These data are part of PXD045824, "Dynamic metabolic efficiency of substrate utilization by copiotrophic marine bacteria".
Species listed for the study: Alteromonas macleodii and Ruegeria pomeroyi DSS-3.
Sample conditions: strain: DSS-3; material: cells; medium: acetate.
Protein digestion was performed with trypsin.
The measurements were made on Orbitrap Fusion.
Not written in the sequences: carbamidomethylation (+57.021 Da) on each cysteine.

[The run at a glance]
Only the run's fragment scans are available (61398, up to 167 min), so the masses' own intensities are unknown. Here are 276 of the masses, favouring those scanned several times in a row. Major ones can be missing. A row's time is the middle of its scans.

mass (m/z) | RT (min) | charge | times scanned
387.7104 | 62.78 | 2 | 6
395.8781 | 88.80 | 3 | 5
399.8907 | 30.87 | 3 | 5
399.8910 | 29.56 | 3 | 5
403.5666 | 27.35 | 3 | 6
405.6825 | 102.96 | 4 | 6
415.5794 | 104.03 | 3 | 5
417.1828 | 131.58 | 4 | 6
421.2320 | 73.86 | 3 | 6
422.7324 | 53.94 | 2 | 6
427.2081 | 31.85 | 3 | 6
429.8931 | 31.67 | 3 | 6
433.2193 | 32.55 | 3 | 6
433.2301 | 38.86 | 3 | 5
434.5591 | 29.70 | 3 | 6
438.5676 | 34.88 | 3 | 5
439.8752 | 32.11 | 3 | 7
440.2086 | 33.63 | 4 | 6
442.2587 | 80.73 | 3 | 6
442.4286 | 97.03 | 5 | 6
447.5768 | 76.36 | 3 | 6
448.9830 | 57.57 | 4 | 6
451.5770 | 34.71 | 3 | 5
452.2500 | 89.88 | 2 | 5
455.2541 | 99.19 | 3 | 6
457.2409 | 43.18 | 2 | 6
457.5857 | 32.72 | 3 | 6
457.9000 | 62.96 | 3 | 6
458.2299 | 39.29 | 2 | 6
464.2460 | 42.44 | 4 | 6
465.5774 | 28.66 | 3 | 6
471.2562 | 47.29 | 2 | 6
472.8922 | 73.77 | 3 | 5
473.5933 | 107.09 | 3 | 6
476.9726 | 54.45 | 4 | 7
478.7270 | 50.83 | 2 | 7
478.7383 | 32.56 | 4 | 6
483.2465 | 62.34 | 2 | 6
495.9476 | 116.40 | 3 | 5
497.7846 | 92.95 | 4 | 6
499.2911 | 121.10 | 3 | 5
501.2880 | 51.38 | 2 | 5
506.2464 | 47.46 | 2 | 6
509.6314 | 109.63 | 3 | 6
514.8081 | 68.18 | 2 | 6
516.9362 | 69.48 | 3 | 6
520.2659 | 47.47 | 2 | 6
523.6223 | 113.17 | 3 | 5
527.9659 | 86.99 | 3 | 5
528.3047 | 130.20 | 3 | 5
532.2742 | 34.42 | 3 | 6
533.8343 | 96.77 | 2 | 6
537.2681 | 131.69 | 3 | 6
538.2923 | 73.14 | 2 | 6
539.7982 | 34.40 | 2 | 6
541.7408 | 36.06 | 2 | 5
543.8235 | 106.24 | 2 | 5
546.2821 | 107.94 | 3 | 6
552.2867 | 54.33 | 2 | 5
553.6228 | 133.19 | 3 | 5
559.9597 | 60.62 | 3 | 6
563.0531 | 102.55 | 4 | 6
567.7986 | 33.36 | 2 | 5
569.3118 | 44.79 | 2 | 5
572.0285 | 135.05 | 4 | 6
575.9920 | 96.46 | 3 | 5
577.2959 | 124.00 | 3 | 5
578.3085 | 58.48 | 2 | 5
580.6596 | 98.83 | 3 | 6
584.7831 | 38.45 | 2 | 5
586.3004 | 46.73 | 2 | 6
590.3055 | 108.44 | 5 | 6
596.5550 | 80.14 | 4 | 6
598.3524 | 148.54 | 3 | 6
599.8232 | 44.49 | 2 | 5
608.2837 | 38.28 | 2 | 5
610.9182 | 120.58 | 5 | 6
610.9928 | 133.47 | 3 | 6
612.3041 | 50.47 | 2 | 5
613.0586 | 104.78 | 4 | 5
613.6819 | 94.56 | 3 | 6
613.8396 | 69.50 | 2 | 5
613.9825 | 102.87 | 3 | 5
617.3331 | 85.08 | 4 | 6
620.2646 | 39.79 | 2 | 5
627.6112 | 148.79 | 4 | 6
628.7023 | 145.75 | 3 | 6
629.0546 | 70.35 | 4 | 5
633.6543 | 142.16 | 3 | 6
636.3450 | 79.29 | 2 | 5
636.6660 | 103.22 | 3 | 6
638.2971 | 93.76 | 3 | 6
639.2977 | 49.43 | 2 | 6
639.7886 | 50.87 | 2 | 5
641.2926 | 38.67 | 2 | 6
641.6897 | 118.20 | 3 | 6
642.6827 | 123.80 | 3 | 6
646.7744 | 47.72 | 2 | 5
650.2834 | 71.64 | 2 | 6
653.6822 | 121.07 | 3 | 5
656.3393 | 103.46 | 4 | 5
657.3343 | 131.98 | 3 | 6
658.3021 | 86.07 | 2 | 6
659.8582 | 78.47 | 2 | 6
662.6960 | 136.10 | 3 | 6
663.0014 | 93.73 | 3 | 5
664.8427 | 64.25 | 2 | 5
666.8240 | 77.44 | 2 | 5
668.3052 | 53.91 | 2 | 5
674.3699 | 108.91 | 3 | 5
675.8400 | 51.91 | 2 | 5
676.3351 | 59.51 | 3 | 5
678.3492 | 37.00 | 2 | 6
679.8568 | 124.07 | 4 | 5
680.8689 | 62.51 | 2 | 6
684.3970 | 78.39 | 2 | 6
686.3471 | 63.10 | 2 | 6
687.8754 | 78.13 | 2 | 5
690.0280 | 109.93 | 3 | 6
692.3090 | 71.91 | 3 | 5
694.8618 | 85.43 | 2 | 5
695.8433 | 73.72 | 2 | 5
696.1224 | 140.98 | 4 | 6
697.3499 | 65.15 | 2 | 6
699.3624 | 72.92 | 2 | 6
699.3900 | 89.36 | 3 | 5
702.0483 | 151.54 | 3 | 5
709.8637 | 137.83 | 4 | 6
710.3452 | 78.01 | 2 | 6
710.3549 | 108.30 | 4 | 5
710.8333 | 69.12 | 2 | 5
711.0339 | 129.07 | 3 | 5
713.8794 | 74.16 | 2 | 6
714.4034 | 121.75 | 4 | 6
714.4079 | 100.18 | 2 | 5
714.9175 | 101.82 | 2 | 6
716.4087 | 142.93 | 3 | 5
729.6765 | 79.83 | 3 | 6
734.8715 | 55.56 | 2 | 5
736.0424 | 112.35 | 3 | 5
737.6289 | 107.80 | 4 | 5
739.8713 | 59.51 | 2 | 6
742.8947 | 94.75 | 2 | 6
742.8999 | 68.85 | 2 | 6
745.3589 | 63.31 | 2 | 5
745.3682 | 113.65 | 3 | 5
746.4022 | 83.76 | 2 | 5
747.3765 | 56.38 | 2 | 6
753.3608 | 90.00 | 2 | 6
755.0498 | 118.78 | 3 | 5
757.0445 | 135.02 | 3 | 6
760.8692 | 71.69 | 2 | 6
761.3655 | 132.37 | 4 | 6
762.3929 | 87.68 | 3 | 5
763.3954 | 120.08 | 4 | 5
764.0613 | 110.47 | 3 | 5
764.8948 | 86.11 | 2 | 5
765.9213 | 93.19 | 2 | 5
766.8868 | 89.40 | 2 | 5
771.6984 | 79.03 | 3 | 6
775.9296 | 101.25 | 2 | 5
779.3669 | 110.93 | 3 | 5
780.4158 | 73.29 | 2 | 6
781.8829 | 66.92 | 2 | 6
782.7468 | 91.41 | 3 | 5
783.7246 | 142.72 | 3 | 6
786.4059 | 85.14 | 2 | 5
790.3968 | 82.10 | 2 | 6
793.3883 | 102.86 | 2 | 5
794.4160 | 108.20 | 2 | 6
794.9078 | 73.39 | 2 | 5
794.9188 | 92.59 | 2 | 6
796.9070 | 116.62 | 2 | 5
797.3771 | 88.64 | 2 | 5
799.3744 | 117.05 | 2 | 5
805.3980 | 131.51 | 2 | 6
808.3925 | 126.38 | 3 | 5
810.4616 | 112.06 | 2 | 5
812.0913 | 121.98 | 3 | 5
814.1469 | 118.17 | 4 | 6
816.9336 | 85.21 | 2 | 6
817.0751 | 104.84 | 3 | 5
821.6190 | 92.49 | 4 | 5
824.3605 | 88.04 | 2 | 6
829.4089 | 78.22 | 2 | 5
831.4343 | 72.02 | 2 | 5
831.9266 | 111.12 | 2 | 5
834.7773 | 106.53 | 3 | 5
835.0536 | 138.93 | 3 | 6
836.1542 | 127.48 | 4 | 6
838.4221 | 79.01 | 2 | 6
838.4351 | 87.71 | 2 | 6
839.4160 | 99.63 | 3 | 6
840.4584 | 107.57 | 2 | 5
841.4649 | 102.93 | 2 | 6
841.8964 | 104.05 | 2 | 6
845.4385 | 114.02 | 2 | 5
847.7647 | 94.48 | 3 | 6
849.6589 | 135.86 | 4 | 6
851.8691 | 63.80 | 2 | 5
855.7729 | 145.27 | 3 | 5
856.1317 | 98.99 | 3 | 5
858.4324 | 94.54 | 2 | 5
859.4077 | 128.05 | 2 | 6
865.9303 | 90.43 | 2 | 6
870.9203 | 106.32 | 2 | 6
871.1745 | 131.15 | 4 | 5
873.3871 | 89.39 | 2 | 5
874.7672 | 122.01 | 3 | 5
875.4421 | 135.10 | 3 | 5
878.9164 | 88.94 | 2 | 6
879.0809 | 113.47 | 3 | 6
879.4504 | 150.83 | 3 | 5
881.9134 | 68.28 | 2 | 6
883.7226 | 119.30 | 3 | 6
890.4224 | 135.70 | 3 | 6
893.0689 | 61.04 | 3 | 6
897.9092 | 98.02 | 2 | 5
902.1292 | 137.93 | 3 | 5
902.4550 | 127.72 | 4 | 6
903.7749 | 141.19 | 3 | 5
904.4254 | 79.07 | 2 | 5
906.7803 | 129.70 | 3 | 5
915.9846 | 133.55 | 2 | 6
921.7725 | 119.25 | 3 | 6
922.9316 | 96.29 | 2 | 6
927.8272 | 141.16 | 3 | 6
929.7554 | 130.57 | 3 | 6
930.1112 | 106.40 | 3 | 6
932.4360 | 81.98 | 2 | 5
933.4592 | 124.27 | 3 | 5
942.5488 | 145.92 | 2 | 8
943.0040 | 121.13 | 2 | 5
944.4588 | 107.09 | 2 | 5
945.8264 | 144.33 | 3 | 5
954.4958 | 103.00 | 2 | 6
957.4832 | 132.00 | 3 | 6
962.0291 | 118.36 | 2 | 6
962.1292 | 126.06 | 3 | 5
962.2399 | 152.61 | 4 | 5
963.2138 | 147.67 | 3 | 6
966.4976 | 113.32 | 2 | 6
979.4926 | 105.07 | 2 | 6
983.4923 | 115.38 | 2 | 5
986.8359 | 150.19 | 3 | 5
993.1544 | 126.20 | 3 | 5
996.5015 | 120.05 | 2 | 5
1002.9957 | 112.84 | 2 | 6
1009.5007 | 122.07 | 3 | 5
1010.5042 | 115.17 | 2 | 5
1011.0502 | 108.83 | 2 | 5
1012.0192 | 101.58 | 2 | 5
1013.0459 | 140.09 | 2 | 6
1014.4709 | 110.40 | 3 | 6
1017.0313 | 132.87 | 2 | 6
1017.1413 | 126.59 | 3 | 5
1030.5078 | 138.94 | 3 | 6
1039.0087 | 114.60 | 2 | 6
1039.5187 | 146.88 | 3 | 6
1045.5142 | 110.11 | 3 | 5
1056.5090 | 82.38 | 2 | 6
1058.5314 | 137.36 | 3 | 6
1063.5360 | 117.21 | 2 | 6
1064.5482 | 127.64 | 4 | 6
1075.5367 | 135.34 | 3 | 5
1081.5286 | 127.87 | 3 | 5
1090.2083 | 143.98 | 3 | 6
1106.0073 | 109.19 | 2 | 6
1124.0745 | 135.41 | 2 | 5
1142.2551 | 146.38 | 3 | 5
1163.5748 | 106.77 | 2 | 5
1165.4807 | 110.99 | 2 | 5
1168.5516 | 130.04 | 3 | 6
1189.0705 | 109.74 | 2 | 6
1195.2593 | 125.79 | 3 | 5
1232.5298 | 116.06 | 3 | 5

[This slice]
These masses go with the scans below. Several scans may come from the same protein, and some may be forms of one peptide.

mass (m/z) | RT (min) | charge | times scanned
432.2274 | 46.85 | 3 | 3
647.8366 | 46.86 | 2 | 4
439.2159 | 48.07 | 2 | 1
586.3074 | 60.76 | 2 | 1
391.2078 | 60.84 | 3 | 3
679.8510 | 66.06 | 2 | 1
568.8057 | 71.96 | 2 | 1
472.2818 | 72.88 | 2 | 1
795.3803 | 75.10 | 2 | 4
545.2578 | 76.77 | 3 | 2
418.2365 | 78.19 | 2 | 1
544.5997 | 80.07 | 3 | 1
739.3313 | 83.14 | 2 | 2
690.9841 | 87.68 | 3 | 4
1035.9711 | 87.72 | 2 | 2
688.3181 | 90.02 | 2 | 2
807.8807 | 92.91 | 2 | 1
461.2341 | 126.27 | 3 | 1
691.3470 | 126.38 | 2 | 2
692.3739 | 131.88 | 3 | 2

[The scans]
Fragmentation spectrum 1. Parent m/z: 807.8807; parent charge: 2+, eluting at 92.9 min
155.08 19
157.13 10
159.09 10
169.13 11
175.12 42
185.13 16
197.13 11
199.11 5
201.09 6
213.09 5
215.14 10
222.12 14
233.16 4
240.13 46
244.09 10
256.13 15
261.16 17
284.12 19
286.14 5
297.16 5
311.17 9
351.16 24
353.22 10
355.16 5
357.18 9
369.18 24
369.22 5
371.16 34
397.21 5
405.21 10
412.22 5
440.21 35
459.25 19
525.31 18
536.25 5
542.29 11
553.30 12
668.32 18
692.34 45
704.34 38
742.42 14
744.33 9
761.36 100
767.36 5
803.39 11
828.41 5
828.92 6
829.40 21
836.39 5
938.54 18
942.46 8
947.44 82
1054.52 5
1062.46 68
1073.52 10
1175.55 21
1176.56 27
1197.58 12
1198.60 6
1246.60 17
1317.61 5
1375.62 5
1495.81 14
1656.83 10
What each peak is: 761.36 (y7), 947.44 (y8), 1062.46 (y9), 240.13 (b2), 175.12 (y1), 704.34 (y6), 440.21 (b4), 1176.56 (y10 isotope), 369.18 (b3), 351.16 (b3-H2O), 1175.55 (y10), 155.08 (internal GP), 525.31 (a5), 668.32 (b6), 1246.60 (y11), 185.13 (internal AL), 222.12 (b2-H2O), 553.30 (b5), 157.13 (internal AL-CO), 405.21 (y3), 159.09 (immonium W), 744.33 (y7-NH3), 201.09 (internal EA), 1375.62 (y12), 836.39 (b7-H2O), 536.25 (y4), 412.22 (a4)
Interpretation: (pyro)-QKEALDWGPAMTER
How sure: near certain
Close rivals: none
From: Glycine dehydrogenase (decarboxylating) (gcvP, Q5LLG8)

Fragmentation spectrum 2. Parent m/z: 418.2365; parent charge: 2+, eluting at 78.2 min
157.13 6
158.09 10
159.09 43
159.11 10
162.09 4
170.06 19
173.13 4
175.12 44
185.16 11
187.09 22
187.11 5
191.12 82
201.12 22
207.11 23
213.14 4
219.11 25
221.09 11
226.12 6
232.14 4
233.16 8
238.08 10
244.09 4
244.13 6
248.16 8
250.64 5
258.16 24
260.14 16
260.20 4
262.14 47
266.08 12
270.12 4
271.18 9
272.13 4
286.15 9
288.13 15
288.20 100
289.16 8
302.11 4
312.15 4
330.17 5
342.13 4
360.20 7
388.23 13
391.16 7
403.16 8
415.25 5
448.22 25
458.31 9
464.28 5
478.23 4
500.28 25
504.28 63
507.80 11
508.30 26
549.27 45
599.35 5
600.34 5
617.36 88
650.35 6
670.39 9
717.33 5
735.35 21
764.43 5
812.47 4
What each peak is: 288.20 (y2), 617.36 (y5), 191.12 (a2), 504.28 (y4), 175.12 (y1), 219.11 (b2), 201.12 (internal LS), 158.09 (y1-NH3), 271.18 (y2-NH3), 244.13 (y4-NH3²⁺), 599.35 (y5-H2O), 600.34 (y5-NH3), 330.17 (internal LSE), 764.43 (y6), 173.13 (internal LS-CO), 312.15 (internal LSE-H2O)
Interpretation: AFLSEIR
How sure: very likely
Close rivals: none
From: Na/Pi-cotransporter family protein (SPO0209, Q5LWZ6)

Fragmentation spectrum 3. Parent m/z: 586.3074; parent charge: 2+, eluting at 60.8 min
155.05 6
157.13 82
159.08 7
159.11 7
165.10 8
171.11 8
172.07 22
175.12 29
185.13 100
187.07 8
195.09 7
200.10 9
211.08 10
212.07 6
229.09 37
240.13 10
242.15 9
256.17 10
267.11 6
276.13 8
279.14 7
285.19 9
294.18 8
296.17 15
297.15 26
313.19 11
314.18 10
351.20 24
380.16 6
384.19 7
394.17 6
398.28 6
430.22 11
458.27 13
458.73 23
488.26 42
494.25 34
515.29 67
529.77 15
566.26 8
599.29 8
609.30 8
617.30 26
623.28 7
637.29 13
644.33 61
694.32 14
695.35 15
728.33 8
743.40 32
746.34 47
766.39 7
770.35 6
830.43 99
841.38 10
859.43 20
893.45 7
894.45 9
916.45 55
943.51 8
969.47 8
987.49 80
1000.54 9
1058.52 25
What each peak is: 185.13 (b2), 157.13 (a2), 987.49 (y9), 916.45 (y8), 746.34 (y6), 488.26 (y4), 494.25 (y9²⁺), 617.30 (y5), 1058.52 (y10), 351.20 (y3), 458.73 (y8²⁺), 859.43 (y7), 529.77 (y10²⁺), 313.19 (b4), 430.22 (y7²⁺), 256.17 (b3), 242.15 (internal AGL), 285.19 (a4), 200.10 (internal AAG), 969.47 (y9-H2O), 294.18 (y2), 728.33 (y6-H2O), 171.11 (internal GL), 599.29 (y5-H2O), 195.09 (internal HG), 267.11 (internal EH)
Interpretation: LAAGLEEHGFK
How sure: near certain
Close rivals: none
From: Glycine dehydrogenase (decarboxylating) (gcvP, Q5LLG8)

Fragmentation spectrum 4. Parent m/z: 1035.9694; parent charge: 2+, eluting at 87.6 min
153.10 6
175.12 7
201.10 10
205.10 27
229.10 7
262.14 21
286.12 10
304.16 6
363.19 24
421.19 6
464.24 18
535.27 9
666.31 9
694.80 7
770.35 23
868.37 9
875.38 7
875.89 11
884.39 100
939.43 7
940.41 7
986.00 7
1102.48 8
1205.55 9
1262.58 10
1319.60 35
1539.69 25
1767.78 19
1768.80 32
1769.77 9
What each peak is: 884.39 (y17²⁺), 1319.60 (y13), 1768.80 (y17 isotope), 205.10 (b2), 1539.69 (y15), 363.19 (y3), 770.35 (y15²⁺), 262.14 (y2), 1767.78 (y17), 464.24 (y4), 875.89 (y17-NH3²⁺), 1262.58 (y12), 201.10 (internal PM-CO), 286.12 (internal PMG), 535.27 (y5), 666.31 (y6), 1205.55 (y11), 229.10 (internal PM), 875.38 (y17-H2O²⁺), 304.16 (b3)
Interpretation: FGVPMGYGGPHAAYMATTDK
How sure: near certain
Close rivals: none
From: Glycine dehydrogenase (decarboxylating) (gcvP, Q5LLG8)

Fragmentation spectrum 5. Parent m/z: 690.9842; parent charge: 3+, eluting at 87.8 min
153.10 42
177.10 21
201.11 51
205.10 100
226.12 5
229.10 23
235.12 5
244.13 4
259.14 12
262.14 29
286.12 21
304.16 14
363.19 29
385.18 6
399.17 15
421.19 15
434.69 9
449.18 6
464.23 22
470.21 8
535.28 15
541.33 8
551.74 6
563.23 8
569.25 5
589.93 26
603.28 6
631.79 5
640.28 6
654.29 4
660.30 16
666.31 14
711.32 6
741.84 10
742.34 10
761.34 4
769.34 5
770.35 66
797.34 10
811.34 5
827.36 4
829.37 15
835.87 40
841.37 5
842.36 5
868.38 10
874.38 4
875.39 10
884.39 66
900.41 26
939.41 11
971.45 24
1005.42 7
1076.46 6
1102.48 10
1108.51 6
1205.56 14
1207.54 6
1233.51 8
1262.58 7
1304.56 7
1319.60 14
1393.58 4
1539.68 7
Same neutral mass as scan 4, in a different charge state and at about the same time. The peaks in common include scan 4's y5, y6, y11, y12, y13, y15, y15²⁺ and y17²⁺.
What each peak is: 205.10 (b2), 884.39 (y17²⁺), 770.35 (y15²⁺), 201.11 (internal PM-CO), 835.87 (y16²⁺), 262.14 (y2), 363.19 (y3), 589.93 (y17³⁺), 900.41 (y8), 971.45 (y9), 229.10 (internal PM), 464.23 (y4), 286.12 (internal PMG), 177.10 (a2), 660.30 (y13²⁺), 829.37 (y7), 535.28 (y5), 1319.60 (y13), 304.16 (b3), 1205.56 (y11), 666.31 (y6), 742.34 (y14²⁺ isotope), 875.39 (y17-H2O²⁺), 741.84 (y14²⁺), 563.23 (internal PMGYGG), 1539.68 (y15), 1262.58 (y12), 449.18 (internal PMGY), 1108.51 (y10), 603.28 (y11²⁺), 235.12 (internal PH), 631.79 (y12²⁺), 761.34 (y15-H2O²⁺), 244.13 (y2-H2O), 827.36 (y16-NH3²⁺)
Interpretation: FGVPMGYGGPHAAYMATTDK
How sure: near certain
Close rivals: none
From: Glycine dehydrogenase (decarboxylating) (gcvP, Q5LLG8)

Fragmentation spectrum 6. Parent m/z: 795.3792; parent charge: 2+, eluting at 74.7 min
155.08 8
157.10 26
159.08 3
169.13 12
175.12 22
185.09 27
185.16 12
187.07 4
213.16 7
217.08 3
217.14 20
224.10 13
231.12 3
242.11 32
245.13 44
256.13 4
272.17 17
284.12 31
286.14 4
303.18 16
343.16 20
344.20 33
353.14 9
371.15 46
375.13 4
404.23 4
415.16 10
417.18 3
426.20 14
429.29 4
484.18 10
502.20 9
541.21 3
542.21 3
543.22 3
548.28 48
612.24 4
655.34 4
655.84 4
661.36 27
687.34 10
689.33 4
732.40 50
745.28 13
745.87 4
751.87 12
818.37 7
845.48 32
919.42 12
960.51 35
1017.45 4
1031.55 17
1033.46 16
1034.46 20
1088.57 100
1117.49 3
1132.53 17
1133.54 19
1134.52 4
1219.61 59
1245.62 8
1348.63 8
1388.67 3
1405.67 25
What each peak is: 1088.57 (y11), 1219.61 (y12), 732.40 (y7), 548.28 (y5), 371.15 (b4), 960.51 (y9), 242.11 (b3), 845.48 (y8), 284.12 (internal PGE), 661.36 (y6), 185.09 (b2), 157.10 (a2), 1405.67 (y14), 175.12 (y1), 343.16 (a4), 1031.55 (y10), 303.18 (y2), 224.10 (b3-H2O), 745.28 (b8), 751.87 (y15²⁺), 484.18 (b5-H2O), 415.16 (internal PGEM), 353.14 (b4-H2O), 502.20 (b5), 155.08 (internal PG), 187.07 (internal GE), 612.24 (b7-H2O), 375.13 (internal GEMG), 404.23 (y3), 543.22 (internal PGEMGA), 541.21 (b6-H2O), 159.08 (internal GE-CO)
Interpretation: SPGEMGADIAIGSTQR
How sure: near certain
Close rivals: none
From: Glycine dehydrogenase (decarboxylating) (gcvP, Q5LLG8)
Further peaks fit a co-eluting peptide: LMVIVNTENASNQR/2 at m/z 794.91, with 245.13 (b2), 344.20 (b3), 689.33 (y6), 818.37 (y7), 919.42 (y8), 1033.46 (y9), 1132.53 (y10), 1245.62 (y11)

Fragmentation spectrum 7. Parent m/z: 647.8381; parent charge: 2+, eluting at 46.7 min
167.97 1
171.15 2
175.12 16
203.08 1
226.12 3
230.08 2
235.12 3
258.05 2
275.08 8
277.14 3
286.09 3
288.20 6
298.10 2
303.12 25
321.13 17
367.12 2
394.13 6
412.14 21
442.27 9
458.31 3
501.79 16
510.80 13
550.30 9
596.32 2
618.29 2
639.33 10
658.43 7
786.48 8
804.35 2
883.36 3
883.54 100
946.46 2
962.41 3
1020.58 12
What each peak is: 883.54 (y8), 412.14 (b3), 175.12 (y1), 501.79 (y9-H2O²⁺), 510.80 (y9²⁺), 1020.58 (y9), 639.33 (parent-NH3²⁺), 442.27 (y8²⁺), 786.48 (y7), 275.08 (b2), 658.43 (y6), 288.20 (y2), 394.13 (b3-H2O), 458.31 (y4), 226.12 (internal PQ), 235.12 (internal HP), 298.10 (internal CH), 258.05 (b2-NH3)
Interpretation: NCHPQTVAVIR
How sure: near certain
Close rivals: none
From: Glycine dehydrogenase (decarboxylating) (gcvP, Q5LLG8)

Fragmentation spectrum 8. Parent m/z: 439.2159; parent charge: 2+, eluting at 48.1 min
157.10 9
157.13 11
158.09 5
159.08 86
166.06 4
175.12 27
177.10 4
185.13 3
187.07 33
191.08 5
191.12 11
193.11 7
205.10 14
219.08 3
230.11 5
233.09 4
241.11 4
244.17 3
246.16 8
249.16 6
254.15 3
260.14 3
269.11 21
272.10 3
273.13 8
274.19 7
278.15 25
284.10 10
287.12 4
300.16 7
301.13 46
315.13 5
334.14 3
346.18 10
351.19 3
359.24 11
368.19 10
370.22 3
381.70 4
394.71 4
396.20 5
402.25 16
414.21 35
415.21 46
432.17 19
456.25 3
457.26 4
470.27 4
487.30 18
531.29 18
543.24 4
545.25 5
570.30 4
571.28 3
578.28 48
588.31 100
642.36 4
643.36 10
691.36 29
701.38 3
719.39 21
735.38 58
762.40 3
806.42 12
What each peak is: 159.08 (a2), 578.28 (y4), 415.21 (y3), 414.21 (internal LYH), 187.07 (b2), 691.36 (y5), 278.15 (y2), 432.17 (internal YHM), 346.18 (y5²⁺), 300.16 (b3), 545.25 (internal LYHM), 381.70 (y6²⁺), 762.40 (y6), 260.14 (y2-H2O)
Interpretation: DALYHMK
How sure: near certain
Close rivals: none
From: Glycine dehydrogenase (decarboxylating) (gcvP, Q5LLG8)
Further peaks fit a co-eluting peptide: AAFGEQVR/2 at m/z 439.23, with 175.12 (y1), 274.19 (y2), 402.25 (y3), 531.29 (y4), 588.31 (y5), 735.38 (y6), 806.42 (y7)

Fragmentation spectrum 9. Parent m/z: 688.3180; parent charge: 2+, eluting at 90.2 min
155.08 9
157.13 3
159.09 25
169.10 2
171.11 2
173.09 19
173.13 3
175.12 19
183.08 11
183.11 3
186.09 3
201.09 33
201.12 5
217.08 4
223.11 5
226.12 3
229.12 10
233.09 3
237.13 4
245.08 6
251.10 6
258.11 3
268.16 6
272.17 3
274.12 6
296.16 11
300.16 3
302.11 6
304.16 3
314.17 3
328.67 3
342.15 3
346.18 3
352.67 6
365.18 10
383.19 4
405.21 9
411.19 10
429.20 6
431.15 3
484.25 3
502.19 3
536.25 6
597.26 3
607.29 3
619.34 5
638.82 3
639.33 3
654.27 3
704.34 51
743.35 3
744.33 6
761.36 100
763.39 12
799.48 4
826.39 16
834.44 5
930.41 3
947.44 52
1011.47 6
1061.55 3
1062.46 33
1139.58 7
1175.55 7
Compared with scan 1, this peptide measures about 239.13 Da lighter. Shared peaks include that scan's y1, y3, y4, y6, y7, y8, y9 and y10. Moved by the same mass: that scan's b4 to 201.09 (b2 here), b5 to 314.17 (b3 here), b6 to 429.20 (b4 here).
What each peak is: 761.36 (y7), 947.44 (y8), 704.34 (y6), 1062.46 (y9), 201.09 (b2), 159.09 (immonium W), 175.12 (y1), 173.09 (a2), 296.16 (b3-H2O), 183.08 (b2-H2O), 229.12 (internal LD), 411.19 (b4-H2O), 405.21 (y3), 155.08 (internal GP), 1175.55 (y10), 302.11 (internal DW), 429.20 (b4), 536.25 (y4), 352.67 (y6²⁺), 744.33 (y7-NH3), 274.12 (internal DW-CO), 201.12 (internal LD-CO), 304.16 (y2), 607.29 (y5), 597.26 (b5-H2O), 314.17 (b3), 930.41 (y8-NH3), 743.35 (y7-H2O), 233.09 (internal MT), 300.16 (internal ALD), 226.12 (internal GPA), 169.10 (internal PA)
Interpretation: EALDWGPAMTER
How sure: near certain
Close rivals: none
From: Glycine dehydrogenase (decarboxylating) (gcvP, Q5LLG8)

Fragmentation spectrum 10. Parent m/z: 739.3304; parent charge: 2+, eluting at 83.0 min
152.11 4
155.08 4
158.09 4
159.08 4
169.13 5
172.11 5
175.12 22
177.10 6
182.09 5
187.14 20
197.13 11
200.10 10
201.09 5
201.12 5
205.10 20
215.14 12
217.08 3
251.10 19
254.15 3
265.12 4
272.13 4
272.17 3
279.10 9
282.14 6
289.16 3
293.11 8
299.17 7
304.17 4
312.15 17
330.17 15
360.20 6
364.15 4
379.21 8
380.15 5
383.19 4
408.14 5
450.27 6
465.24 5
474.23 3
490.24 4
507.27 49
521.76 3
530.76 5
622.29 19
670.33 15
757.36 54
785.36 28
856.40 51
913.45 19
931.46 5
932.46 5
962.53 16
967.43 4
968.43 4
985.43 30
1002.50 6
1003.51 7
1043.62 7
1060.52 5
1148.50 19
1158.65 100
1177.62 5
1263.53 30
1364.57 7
What each peak is: 856.40 (y7), 507.27 (y4), 985.43 (y8), 1263.53 (y10), 785.36 (y6), 175.12 (y1), 187.14 (a2), 251.10 (internal DY-CO), 622.29 (y5), 1148.50 (y9), 312.15 (b3-H2O), 330.17 (b3), 215.14 (b2), 197.13 (b2-H2O), 279.10 (internal DY), 293.11 (internal YE), 1364.57 (y11), 360.20 (y3), 201.09 (internal EA), 380.15 (internal TDY), 490.24 (y4-NH3), 364.15 (internal YEA), 158.09 (y1-NH3), 968.43 (y8-H2O isotope), 265.12 (internal YE-CO), 272.13 (y2-NH3), 967.43 (y8-H2O), 289.16 (y2), 217.08 (internal TD)
Interpretation: LTDYEAYDFANR
How sure: near certain
Close rivals: none
From: Glycine dehydrogenase (decarboxylating) (gcvP, Q5LLG8)
Further peaks fit a co-eluting peptide: QAVTNPSNTIFGVK/2 at m/z 738.39, with 200.10 (b2), 299.17 (b3), 450.27 (y4), 962.53 (y9), 1177.62 (y11)

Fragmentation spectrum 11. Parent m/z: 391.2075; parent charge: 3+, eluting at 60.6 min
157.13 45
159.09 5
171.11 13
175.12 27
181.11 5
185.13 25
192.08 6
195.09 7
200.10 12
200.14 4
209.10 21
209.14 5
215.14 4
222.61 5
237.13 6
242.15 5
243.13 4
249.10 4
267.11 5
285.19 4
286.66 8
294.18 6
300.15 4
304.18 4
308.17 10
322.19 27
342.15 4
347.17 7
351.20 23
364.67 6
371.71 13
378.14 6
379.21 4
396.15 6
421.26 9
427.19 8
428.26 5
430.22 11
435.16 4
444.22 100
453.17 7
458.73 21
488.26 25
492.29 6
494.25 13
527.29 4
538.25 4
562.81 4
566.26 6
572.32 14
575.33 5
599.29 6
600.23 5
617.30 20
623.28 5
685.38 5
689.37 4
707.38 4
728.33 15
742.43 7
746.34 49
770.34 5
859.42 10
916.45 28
Same neutral mass as scan 3, at another charge and at about the same time. Shared peaks include scan 3's y4, y5, y6, y7, y7²⁺, y8, y8²⁺ and y9²⁺.
What each peak is: 746.34 (y6), 157.13 (a2), 916.45 (y8), 488.26 (y4), 185.13 (b2), 351.20 (y3), 458.73 (y8²⁺), 617.30 (y5), 728.33 (y6-H2O), 494.25 (y9²⁺), 171.11 (internal GL), 200.10 (internal AAG), 430.22 (y7²⁺), 859.42 (y7), 195.09 (internal HG), 453.17 (internal EEHG), 294.18 (y2), 599.29 (y5-H2O), 396.15 (internal EEH), 364.67 (y6-H2O²⁺), 378.14 (internal EEH-H2O), 267.11 (internal EH), 242.15 (internal AGL), 215.14 (internal LE-CO), 342.15 (internal HGF), 249.10 (internal EH-H2O), 243.13 (internal LE), 300.15 (y5-H2O²⁺)
Interpretation: LAAGLEEHGFK
How sure: near certain
Close rivals: none
From: Glycine dehydrogenase (decarboxylating) (gcvP, Q5LLG8)
Further peaks fit a co-eluting peptide: LAHVATNLGLKPGDR/4 at m/z 391.22, with 175.12 (y1), 322.19 (b3), 347.17 (y3), 421.26 (b4), 444.22 (y4), 492.29 (b5), 572.32 (y5), 707.38 (b7)

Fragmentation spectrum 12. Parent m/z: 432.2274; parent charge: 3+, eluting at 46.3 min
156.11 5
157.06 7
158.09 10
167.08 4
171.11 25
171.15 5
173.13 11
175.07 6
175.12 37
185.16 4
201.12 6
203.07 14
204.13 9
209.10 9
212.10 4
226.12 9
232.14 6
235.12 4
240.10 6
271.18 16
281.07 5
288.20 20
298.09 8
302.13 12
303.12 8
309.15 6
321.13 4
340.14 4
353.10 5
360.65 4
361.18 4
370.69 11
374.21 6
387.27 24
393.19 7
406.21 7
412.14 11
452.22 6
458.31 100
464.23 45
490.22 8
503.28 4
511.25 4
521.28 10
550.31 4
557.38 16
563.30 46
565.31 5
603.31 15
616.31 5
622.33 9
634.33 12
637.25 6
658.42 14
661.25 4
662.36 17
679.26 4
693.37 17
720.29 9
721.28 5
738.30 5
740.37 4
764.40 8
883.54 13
The same neutral mass as scan 7, in a different charge state and at about the same time. Shared peaks include that scan's b3, y1, y2, y4, y6 and y8.
What each peak is: 458.31 (y4), 175.12 (y1), 387.27 (y3), 288.20 (y2), 271.18 (y2-NH3), 557.38 (y5), 658.42 (y6), 883.54 (y8), 412.14 (b3), 158.09 (y1-NH3), 720.29 (b6-H2O), 637.25 (b5), 738.30 (b6), 360.65 (b6-H2O²⁺)
Interpretation: NCHPQTVAVIR
How sure: near certain
Close rivals: none
From: Glycine dehydrogenase (decarboxylating) (gcvP, Q5LLG8)
Further peaks fit a co-eluting peptide: EQEVAHLEEGR/3 at m/z 432.88, with 232.14 (y2), 361.18 (y3), 490.22 (y4), 603.31 (y5), 740.37 (y6)

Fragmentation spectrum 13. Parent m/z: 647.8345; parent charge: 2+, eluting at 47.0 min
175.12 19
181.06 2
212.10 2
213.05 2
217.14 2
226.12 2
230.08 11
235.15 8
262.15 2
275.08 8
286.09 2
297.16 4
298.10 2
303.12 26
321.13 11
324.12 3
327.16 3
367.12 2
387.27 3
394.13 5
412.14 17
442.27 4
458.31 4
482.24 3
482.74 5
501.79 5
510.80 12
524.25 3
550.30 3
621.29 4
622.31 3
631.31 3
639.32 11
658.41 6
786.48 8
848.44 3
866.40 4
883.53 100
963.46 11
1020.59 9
The same neutral mass as scan 12, at another charge. The peaks in common include scan 12's b3, y1, y3, y4, y6 and y8.
What each peak is: 883.53 (y8), 175.12 (y1), 412.14 (b3), 510.80 (y9²⁺), 639.32 (parent-NH3²⁺), 1020.59 (y9), 786.48 (y7), 275.08 (b2), 658.41 (y6), 394.13 (b3-H2O), 501.79 (y9-H2O²⁺), 442.27 (y8²⁺), 458.31 (y4), 387.27 (y3), 327.16 (internal PQT), 298.10 (internal CH), 226.12 (internal PQ)
Interpretation: NCHPQTVAVIR
How sure: near certain
Close rivals: none
From: Glycine dehydrogenase (decarboxylating) (gcvP, Q5LLG8)

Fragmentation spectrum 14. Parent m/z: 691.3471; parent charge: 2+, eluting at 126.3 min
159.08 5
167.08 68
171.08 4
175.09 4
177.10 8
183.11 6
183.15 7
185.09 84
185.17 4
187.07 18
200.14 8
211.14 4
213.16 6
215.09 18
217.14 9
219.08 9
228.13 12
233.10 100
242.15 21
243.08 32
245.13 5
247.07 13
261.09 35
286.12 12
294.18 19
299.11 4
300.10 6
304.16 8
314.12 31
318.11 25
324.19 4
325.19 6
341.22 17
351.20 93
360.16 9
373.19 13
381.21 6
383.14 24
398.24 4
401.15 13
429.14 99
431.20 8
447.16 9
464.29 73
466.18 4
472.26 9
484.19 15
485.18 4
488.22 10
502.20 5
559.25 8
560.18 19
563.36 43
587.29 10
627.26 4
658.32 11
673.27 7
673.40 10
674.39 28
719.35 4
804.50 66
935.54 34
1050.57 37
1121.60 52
What each peak is: 233.10 (a2), 429.14 (b4-H2O), 351.20 (y3), 464.29 (y4), 804.50 (y7), 1121.60 (y10), 563.36 (y5), 1050.57 (y9), 261.09 (b2), 935.54 (y8), 243.08 (b2-H2O), 314.12 (b3-H2O), 674.39 (y6-NH3), 318.11 (internal MAD), 242.15 (internal LQ), 294.18 (y2), 560.18 (b5-H2O), 187.07 (internal AD), 341.22 (internal LQV), 373.19 (internal MLQ), 247.07 (internal DM), 228.13 (internal QV), 488.22 (internal DMLQ), 219.08 (internal DM-CO), 472.26 (internal MLQV), 217.14 (internal ML-CO), 447.16 (b4), 360.16 (internal DML), 200.14 (internal QV-CO), 431.20 (internal ADML), 673.27 (b6-H2O), 213.16 (internal VI), 159.08 (internal AD-CO), 245.13 (internal ML), 185.17 (internal VI-CO), 398.24 (internal QVIG)
Interpretation: EMADMLQVIGFK
How sure: near certain
Close rivals: none
From: Glycine dehydrogenase (decarboxylating) (gcvP, Q5LLG8)

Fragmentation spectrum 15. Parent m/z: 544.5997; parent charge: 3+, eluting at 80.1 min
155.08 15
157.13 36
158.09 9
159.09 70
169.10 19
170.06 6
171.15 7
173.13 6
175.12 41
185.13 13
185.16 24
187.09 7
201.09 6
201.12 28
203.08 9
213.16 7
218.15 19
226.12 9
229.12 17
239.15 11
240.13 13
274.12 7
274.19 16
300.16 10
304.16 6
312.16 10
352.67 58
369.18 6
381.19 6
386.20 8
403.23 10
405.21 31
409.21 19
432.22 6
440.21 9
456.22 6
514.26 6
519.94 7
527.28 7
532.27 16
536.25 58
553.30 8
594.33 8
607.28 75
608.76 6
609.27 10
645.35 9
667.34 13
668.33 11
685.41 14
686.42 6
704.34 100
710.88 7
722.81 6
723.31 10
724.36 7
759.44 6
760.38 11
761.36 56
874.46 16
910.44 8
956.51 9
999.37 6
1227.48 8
Against scan 1, the neutral mass is about 17.03 Da heavier. Shared peaks include scan 1's y1, y3, y4, y6 and y7. Moved by the same mass: scan 1's b3 to 386.20.
What each peak is: 704.34 (y6), 607.28 (y5), 159.09 (immonium W), 352.67 (y6²⁺), 536.25 (y4), 761.36 (y7), 175.12 (y1), 157.13 (internal AL-CO), 405.21 (y3), 201.12 (internal LD-CO), 169.10 (internal PA), 229.12 (internal LD), 155.08 (internal GP), 185.13 (internal AL), 667.34 (b6-H2O), 240.13 (b2-NH3), 239.15 (b2-H2O), 668.33 (b6-NH3), 226.12 (internal GPA), 203.08 (internal AM), 158.09 (y1-NH3), 440.21 (b4-NH3), 386.20 (b3), 910.44 (b8-H2O), 553.30 (b5-NH3), 201.09 (internal EA), 456.22 (b8-NH3²⁺), 381.19 (y7²⁺), 369.18 (b3-NH3), 304.16 (y2)
Interpretation: QKEALDWGPAMTER
How sure: near certain
Close rivals: none
From: Glycine dehydrogenase (decarboxylating) (gcvP, Q5LLG8)
Further peaks fit a co-eluting peptide: VLKGEAPNTERPGAHLPPVDLEEVR/5 at m/z 545.49, with 213.16 (b2), 274.19 (y2), 403.23 (y3), 532.27 (y4), 645.35 (y5), 760.38 (y6), 956.51 (y8)

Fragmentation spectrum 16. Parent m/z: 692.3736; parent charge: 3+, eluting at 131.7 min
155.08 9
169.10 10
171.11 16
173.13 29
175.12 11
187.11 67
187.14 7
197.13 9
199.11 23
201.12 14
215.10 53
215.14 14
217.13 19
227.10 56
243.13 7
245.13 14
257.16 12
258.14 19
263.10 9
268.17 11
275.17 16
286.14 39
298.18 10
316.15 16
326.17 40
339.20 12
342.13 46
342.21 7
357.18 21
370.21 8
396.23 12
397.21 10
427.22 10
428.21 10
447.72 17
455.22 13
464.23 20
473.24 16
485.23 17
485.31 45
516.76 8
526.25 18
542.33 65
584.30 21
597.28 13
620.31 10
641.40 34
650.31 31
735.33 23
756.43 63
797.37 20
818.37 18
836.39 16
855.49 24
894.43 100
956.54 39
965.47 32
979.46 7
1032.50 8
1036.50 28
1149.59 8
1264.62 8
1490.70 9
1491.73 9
What each peak is: 542.33 (y5), 756.43 (y7), 485.31 (y4), 326.17 (internal PEV), 956.54 (y9), 641.40 (y6), 855.49 (y8), 735.33 (internal PEVFFD), 258.14 (y2-NH3), 473.24 (internal PEVF), 275.17 (y2), 171.11 (b2), 316.15 (internal TVD), 257.16 (y2-H2O), 339.20 (internal PLQ), 268.17 (b3), 620.31 (internal PEVFF), 397.21 (b4)
Interpretation: VAPEVFFDTITVDVGPLQK
How sure: near certain
Close rivals: none
From: Glycine dehydrogenase (decarboxylating) (gcvP, Q5LLG8)
Further peaks fit a co-eluting peptide: DVAAAGVPEDLAAPFWSMAR/3 at m/z 692.01, with 175.12 (y1), 215.10 (b2), 286.14 (b3), 357.18 (b4), 428.21 (b5), 464.23 (y4), 485.23 (b6), 584.30 (b7), 650.31 (y5), 797.37 (y6), 894.43 (y7), 965.47 (y8), 1036.50 (y9), 1149.59 (y10), 1264.62 (y11)

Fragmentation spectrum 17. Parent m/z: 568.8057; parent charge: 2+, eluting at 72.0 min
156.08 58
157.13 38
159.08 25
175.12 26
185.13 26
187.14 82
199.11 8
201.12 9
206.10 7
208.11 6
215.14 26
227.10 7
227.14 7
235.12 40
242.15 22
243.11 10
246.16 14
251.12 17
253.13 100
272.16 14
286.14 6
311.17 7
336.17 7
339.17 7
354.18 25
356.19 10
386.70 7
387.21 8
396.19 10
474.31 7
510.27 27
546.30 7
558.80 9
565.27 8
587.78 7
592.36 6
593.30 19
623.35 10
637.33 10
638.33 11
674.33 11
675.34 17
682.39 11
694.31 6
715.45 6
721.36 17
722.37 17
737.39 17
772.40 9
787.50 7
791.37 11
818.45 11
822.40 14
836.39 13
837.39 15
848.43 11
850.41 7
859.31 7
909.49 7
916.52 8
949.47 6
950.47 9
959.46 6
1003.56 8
What each peak is: -
Interpretation: unidentified

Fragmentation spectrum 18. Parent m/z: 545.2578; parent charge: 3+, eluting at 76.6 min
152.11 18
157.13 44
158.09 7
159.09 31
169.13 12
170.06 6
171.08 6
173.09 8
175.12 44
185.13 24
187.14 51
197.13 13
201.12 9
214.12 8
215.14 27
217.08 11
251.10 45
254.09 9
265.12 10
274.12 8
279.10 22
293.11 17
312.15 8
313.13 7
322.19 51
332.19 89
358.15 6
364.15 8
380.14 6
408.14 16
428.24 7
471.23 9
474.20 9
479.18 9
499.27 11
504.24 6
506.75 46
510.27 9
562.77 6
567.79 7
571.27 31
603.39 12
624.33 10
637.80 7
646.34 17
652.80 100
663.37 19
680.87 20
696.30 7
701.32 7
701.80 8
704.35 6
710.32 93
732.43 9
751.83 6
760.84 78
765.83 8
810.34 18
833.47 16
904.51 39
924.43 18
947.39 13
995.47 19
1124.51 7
Relative to scan 10, the neutral mass is about 156.11 Da heavier. Recurring here: scan 10's b2 and y1. Shifted by that mass: scan 10's y4 to 663.37 (y5 here).
What each peak is: 652.80 (y10²⁺), 710.32 (y11²⁺), 332.19 (y5²⁺), 760.84 (y12²⁺), 187.14 (a2), 506.75 (y8²⁺), 251.10 (internal DY-CO), 175.12 (y1), 571.27 (y9²⁺), 215.14 (b2), 279.10 (internal DY), 663.37 (y5), 995.47 (y8-NH3), 924.43 (y7-NH3), 646.34 (y5-NH3), 293.11 (internal YE), 408.14 (internal DYE), 197.13 (b2-H2O), 499.27 (y4-NH3), 217.08 (internal TD), 265.12 (internal YE-CO), 479.18 (internal DYEA), 471.23 (y7²⁺), 364.15 (internal YEA), 312.15 (b3-H2O), 701.80 (y11-NH3²⁺), 428.24 (y3-NH3), 1124.51 (y9-NH3), 158.09 (y1-NH3), 701.32 (y11-H2O²⁺), 751.83 (y12-H2O²⁺), 380.14 (internal TDY)
Interpretation: LTDYEAYDFANRR
How sure: near certain
Close rivals: none
From: Glycine dehydrogenase (decarboxylating) (gcvP, Q5LLG8)

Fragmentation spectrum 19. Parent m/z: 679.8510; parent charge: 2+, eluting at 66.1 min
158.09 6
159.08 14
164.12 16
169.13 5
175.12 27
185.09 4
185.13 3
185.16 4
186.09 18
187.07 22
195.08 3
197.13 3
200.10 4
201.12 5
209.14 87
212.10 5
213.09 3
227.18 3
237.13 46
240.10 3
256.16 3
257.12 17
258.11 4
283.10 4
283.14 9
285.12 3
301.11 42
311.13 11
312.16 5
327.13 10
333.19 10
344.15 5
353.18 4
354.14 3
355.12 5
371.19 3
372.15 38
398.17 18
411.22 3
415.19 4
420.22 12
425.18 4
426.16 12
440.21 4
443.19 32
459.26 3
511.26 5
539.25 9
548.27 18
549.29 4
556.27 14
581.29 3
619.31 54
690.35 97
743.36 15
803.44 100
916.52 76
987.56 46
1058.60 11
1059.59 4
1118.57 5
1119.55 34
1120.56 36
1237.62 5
What each peak is: 803.44 (y8), 690.35 (y7), 916.52 (y9), 619.31 (y6), 987.56 (y10), 301.11 (b3), 372.15 (b4), 443.19 (b5), 175.12 (y1), 187.07 (b2), 548.27 (y5), 186.09 (internal AN), 257.12 (internal ANA), 159.08 (a2), 556.27 (b6), 420.22 (y4), 426.16 (b5-NH3), 1058.60 (y11), 333.19 (y3), 539.25 (b6-NH3), 158.09 (y1-NH3), 344.15 (a4), 355.12 (b4-NH3), 425.18 (b5-H2O), 200.10 (internal AQ), 283.10 (b3-H2O), 415.19 (a5), 256.16 (internal AAL), 354.14 (b4-H2O), 185.13 (internal AL), 227.18 (internal LL)
Interpretation: DANAALLAAQSGTR
How sure: near certain
Close rivals: none
From: Na/Pi-cotransporter family protein (SPO0209, Q5LWZ6)

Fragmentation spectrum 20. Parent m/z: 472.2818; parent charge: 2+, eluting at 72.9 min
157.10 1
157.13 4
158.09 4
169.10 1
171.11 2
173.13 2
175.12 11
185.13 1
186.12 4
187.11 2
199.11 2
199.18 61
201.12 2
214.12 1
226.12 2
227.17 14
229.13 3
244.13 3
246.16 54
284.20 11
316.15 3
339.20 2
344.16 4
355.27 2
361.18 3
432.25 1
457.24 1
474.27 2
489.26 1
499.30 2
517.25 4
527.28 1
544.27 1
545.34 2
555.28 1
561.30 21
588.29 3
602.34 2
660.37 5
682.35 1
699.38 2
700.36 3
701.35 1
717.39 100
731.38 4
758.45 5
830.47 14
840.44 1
What each peak is: 717.39 (y7), 199.18 (a2), 246.16 (y2), 561.30 (y5), 227.17 (b2), 830.47 (y8), 175.12 (y1), 284.20 (b3), 660.37 (y6), 344.16 (y3-NH3), 158.09 (y1-NH3), 700.36 (y7-NH3), 244.13 (internal GVS), 361.18 (y3), 316.15 (internal SID), 229.13 (y2-NH3), 699.38 (y7-H2O), 173.13 (internal SI-CO), 474.27 (y4), 187.11 (internal VS), 171.11 (internal IG), 201.12 (internal SI), 226.12 (internal GVS-H2O), 157.10 (internal GV), 544.27 (y5-NH3), 169.10 (internal VS-H2O), 457.24 (y4-NH3)
Interpretation: IIGVSIDAR
How sure: near certain
Close rivals: none
From: Glycine dehydrogenase (decarboxylating) (gcvP, Q5LLG8)

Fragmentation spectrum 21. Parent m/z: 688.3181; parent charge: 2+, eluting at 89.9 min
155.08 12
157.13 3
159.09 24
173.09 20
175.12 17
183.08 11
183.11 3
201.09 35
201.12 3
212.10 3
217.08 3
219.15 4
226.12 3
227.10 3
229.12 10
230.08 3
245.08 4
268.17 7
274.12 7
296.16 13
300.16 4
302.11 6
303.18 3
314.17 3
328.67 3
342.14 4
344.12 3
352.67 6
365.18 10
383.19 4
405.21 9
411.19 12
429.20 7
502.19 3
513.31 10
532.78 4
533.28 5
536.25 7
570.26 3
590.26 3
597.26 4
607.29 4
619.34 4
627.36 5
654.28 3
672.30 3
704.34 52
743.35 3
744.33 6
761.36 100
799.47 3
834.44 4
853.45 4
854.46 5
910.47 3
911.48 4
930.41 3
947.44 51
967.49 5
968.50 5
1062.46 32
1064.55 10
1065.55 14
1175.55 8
Same precursor as scan 9 and at about the same time. Shared peaks include scan 9's y4, y5, y6, y6²⁺, y7, y8, y9 and y10.
What each peak is: 761.36 (y7), 704.34 (y6), 947.44 (y8), 201.09 (b2), 1062.46 (y9), 159.09 (immonium W), 173.09 (a2), 175.12 (y1), 296.16 (b3-H2O), 155.08 (internal GP), 411.19 (b4-H2O), 183.08 (b2-H2O), 229.12 (internal LD), 405.21 (y3), 1175.55 (y10), 274.12 (internal DW-CO), 536.25 (y4), 429.20 (b4), 352.67 (y6²⁺), 302.11 (internal DW), 744.33 (y7-NH3), 607.29 (y5), 597.26 (b5-H2O), 226.12 (internal GPA), 590.26 (y5-NH3), 743.35 (y7-H2O), 201.12 (internal LD-CO), 672.30 (b6), 930.41 (y8-NH3)
Interpretation: EALDWGPAMTER
How sure: near certain
Close rivals: none
From: Glycine dehydrogenase (decarboxylating) (gcvP, Q5LLG8)

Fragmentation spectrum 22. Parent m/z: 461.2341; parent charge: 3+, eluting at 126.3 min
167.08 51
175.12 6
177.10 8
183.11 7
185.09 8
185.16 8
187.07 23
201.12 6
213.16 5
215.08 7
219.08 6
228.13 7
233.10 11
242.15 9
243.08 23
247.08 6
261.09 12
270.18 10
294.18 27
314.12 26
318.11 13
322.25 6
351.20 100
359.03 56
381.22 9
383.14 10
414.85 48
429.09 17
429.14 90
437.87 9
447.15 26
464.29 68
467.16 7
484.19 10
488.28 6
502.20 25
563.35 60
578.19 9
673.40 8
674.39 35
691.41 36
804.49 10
The same neutral mass as scan 14, at another charge and at about the same time. Recurring here: that scan's b2, b4, y2, y3, y4 and y5.
What each peak is: 351.20 (y3), 429.14 (b4-H2O), 464.29 (y4), 563.35 (y5), 691.41 (y6), 674.39 (y6-NH3), 294.18 (y2), 314.12 (b3-H2O), 447.15 (b4), 187.07 (internal AD), 243.08 (b2-H2O), 318.11 (internal MAD), 261.09 (b2), 233.10 (a2), 270.18 (internal VIG), 578.19 (b5), 242.15 (internal LQ), 185.16 (internal VI-CO), 228.13 (internal QV), 247.08 (internal DM), 219.08 (internal DM-CO), 213.16 (internal VI)
Interpretation: EMADMLQVIGFK
How sure: near certain
Close rivals: none
From: Glycine dehydrogenase (decarboxylating) (gcvP, Q5LLG8)

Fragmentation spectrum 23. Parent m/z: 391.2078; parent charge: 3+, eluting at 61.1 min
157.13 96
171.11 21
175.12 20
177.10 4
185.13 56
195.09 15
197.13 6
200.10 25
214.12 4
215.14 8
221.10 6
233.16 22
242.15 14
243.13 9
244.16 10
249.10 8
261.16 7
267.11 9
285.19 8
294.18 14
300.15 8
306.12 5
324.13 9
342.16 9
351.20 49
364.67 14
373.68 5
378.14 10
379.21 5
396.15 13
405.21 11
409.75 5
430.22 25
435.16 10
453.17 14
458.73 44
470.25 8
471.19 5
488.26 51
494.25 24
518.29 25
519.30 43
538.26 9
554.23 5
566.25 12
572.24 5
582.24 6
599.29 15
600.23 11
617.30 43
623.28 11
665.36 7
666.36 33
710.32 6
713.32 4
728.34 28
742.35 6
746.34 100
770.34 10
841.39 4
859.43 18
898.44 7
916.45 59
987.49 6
Same precursor as scan 11. The peaks in common include that scan's y4, y5, y6, y7, y7²⁺, y8, y8²⁺ and y9²⁺.
What each peak is: 746.34 (y6), 157.13 (a2), 916.45 (y8), 185.13 (b2), 488.26 (y4), 351.20 (y3), 458.73 (y8²⁺), 617.30 (y5), 728.34 (y6-H2O), 200.10 (internal AAG), 430.22 (y7²⁺), 494.25 (y9²⁺), 171.11 (internal GL), 859.43 (y7), 599.29 (y5-H2O), 195.09 (internal HG), 453.17 (internal EEHG), 242.15 (internal AGL), 364.67 (y6-H2O²⁺), 294.18 (y2), 396.15 (internal EEH), 378.14 (internal EEH-H2O), 243.13 (internal LE), 267.11 (internal EH), 342.16 (internal HGF), 215.14 (internal LE-CO), 249.10 (internal EH-H2O), 300.15 (y5-H2O²⁺), 470.25 (y4-H2O), 898.44 (y8-H2O), 987.49 (y9), 373.68 (y6²⁺)
Interpretation: LAAGLEEHGFK
How sure: near certain
Close rivals: none
From: Glycine dehydrogenase (decarboxylating) (gcvP, Q5LLG8)

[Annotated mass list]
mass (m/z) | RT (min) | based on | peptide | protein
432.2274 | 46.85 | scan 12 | NCHPQTVAVIR | gcvP
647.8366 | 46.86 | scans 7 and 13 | NCHPQTVAVIR | gcvP
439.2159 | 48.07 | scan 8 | DALYHMK | gcvP
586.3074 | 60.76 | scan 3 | LAAGLEEHGFK | gcvP
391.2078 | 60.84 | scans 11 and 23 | LAAGLEEHGFK | gcvP
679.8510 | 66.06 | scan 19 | DANAALLAAQSGTR | Na/Pi-cotransporter family protein (Q5LWZ6)
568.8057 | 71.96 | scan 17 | unknown | -
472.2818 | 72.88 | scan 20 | IIGVSIDAR | gcvP
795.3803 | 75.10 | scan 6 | SPGEMGADIAIGSTQR | gcvP
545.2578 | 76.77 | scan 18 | LTDYEAYDFANRR | gcvP
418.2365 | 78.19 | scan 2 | AFLSEIR | Na/Pi-cotransporter family protein (Q5LWZ6)
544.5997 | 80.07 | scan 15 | QKEALDWGPAMTER | gcvP
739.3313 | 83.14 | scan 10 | LTDYEAYDFANR | gcvP
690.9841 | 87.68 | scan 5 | FGVPMGYGGPHAAYMATTDK | gcvP
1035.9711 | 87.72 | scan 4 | FGVPMGYGGPHAAYMATTDK | gcvP
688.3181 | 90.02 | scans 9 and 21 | EALDWGPAMTER | gcvP
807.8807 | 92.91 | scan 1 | (pyro)-QKEALDWGPAMTER | gcvP
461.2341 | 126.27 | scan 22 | EMADMLQVIGFK | gcvP
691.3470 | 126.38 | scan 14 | EMADMLQVIGFK | gcvP
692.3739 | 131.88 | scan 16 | VAPEVFFDTITVDVGPLQK | gcvP

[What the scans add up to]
- Scans 1, 3, 4, 5, 6, 7, 8, 9, 10, 11, 12, 13, 14, 15, 16, 18, 20, 21, 22 and 23: 12 peptides of Glycine dehydrogenase (decarboxylating) (gcvP, Q5LLG8). These scans cover residues 5-17, 25-36, 52-72, 179-189, 257-292, 301-309 and 371-400 of its 952 residues.
- Scans 2 and 19: 2 peptides of Na/Pi-cotransporter family protein (SPO0209, Q5LWZ6). These scans cover residues 361-374 and 412-418 of its 564 residues.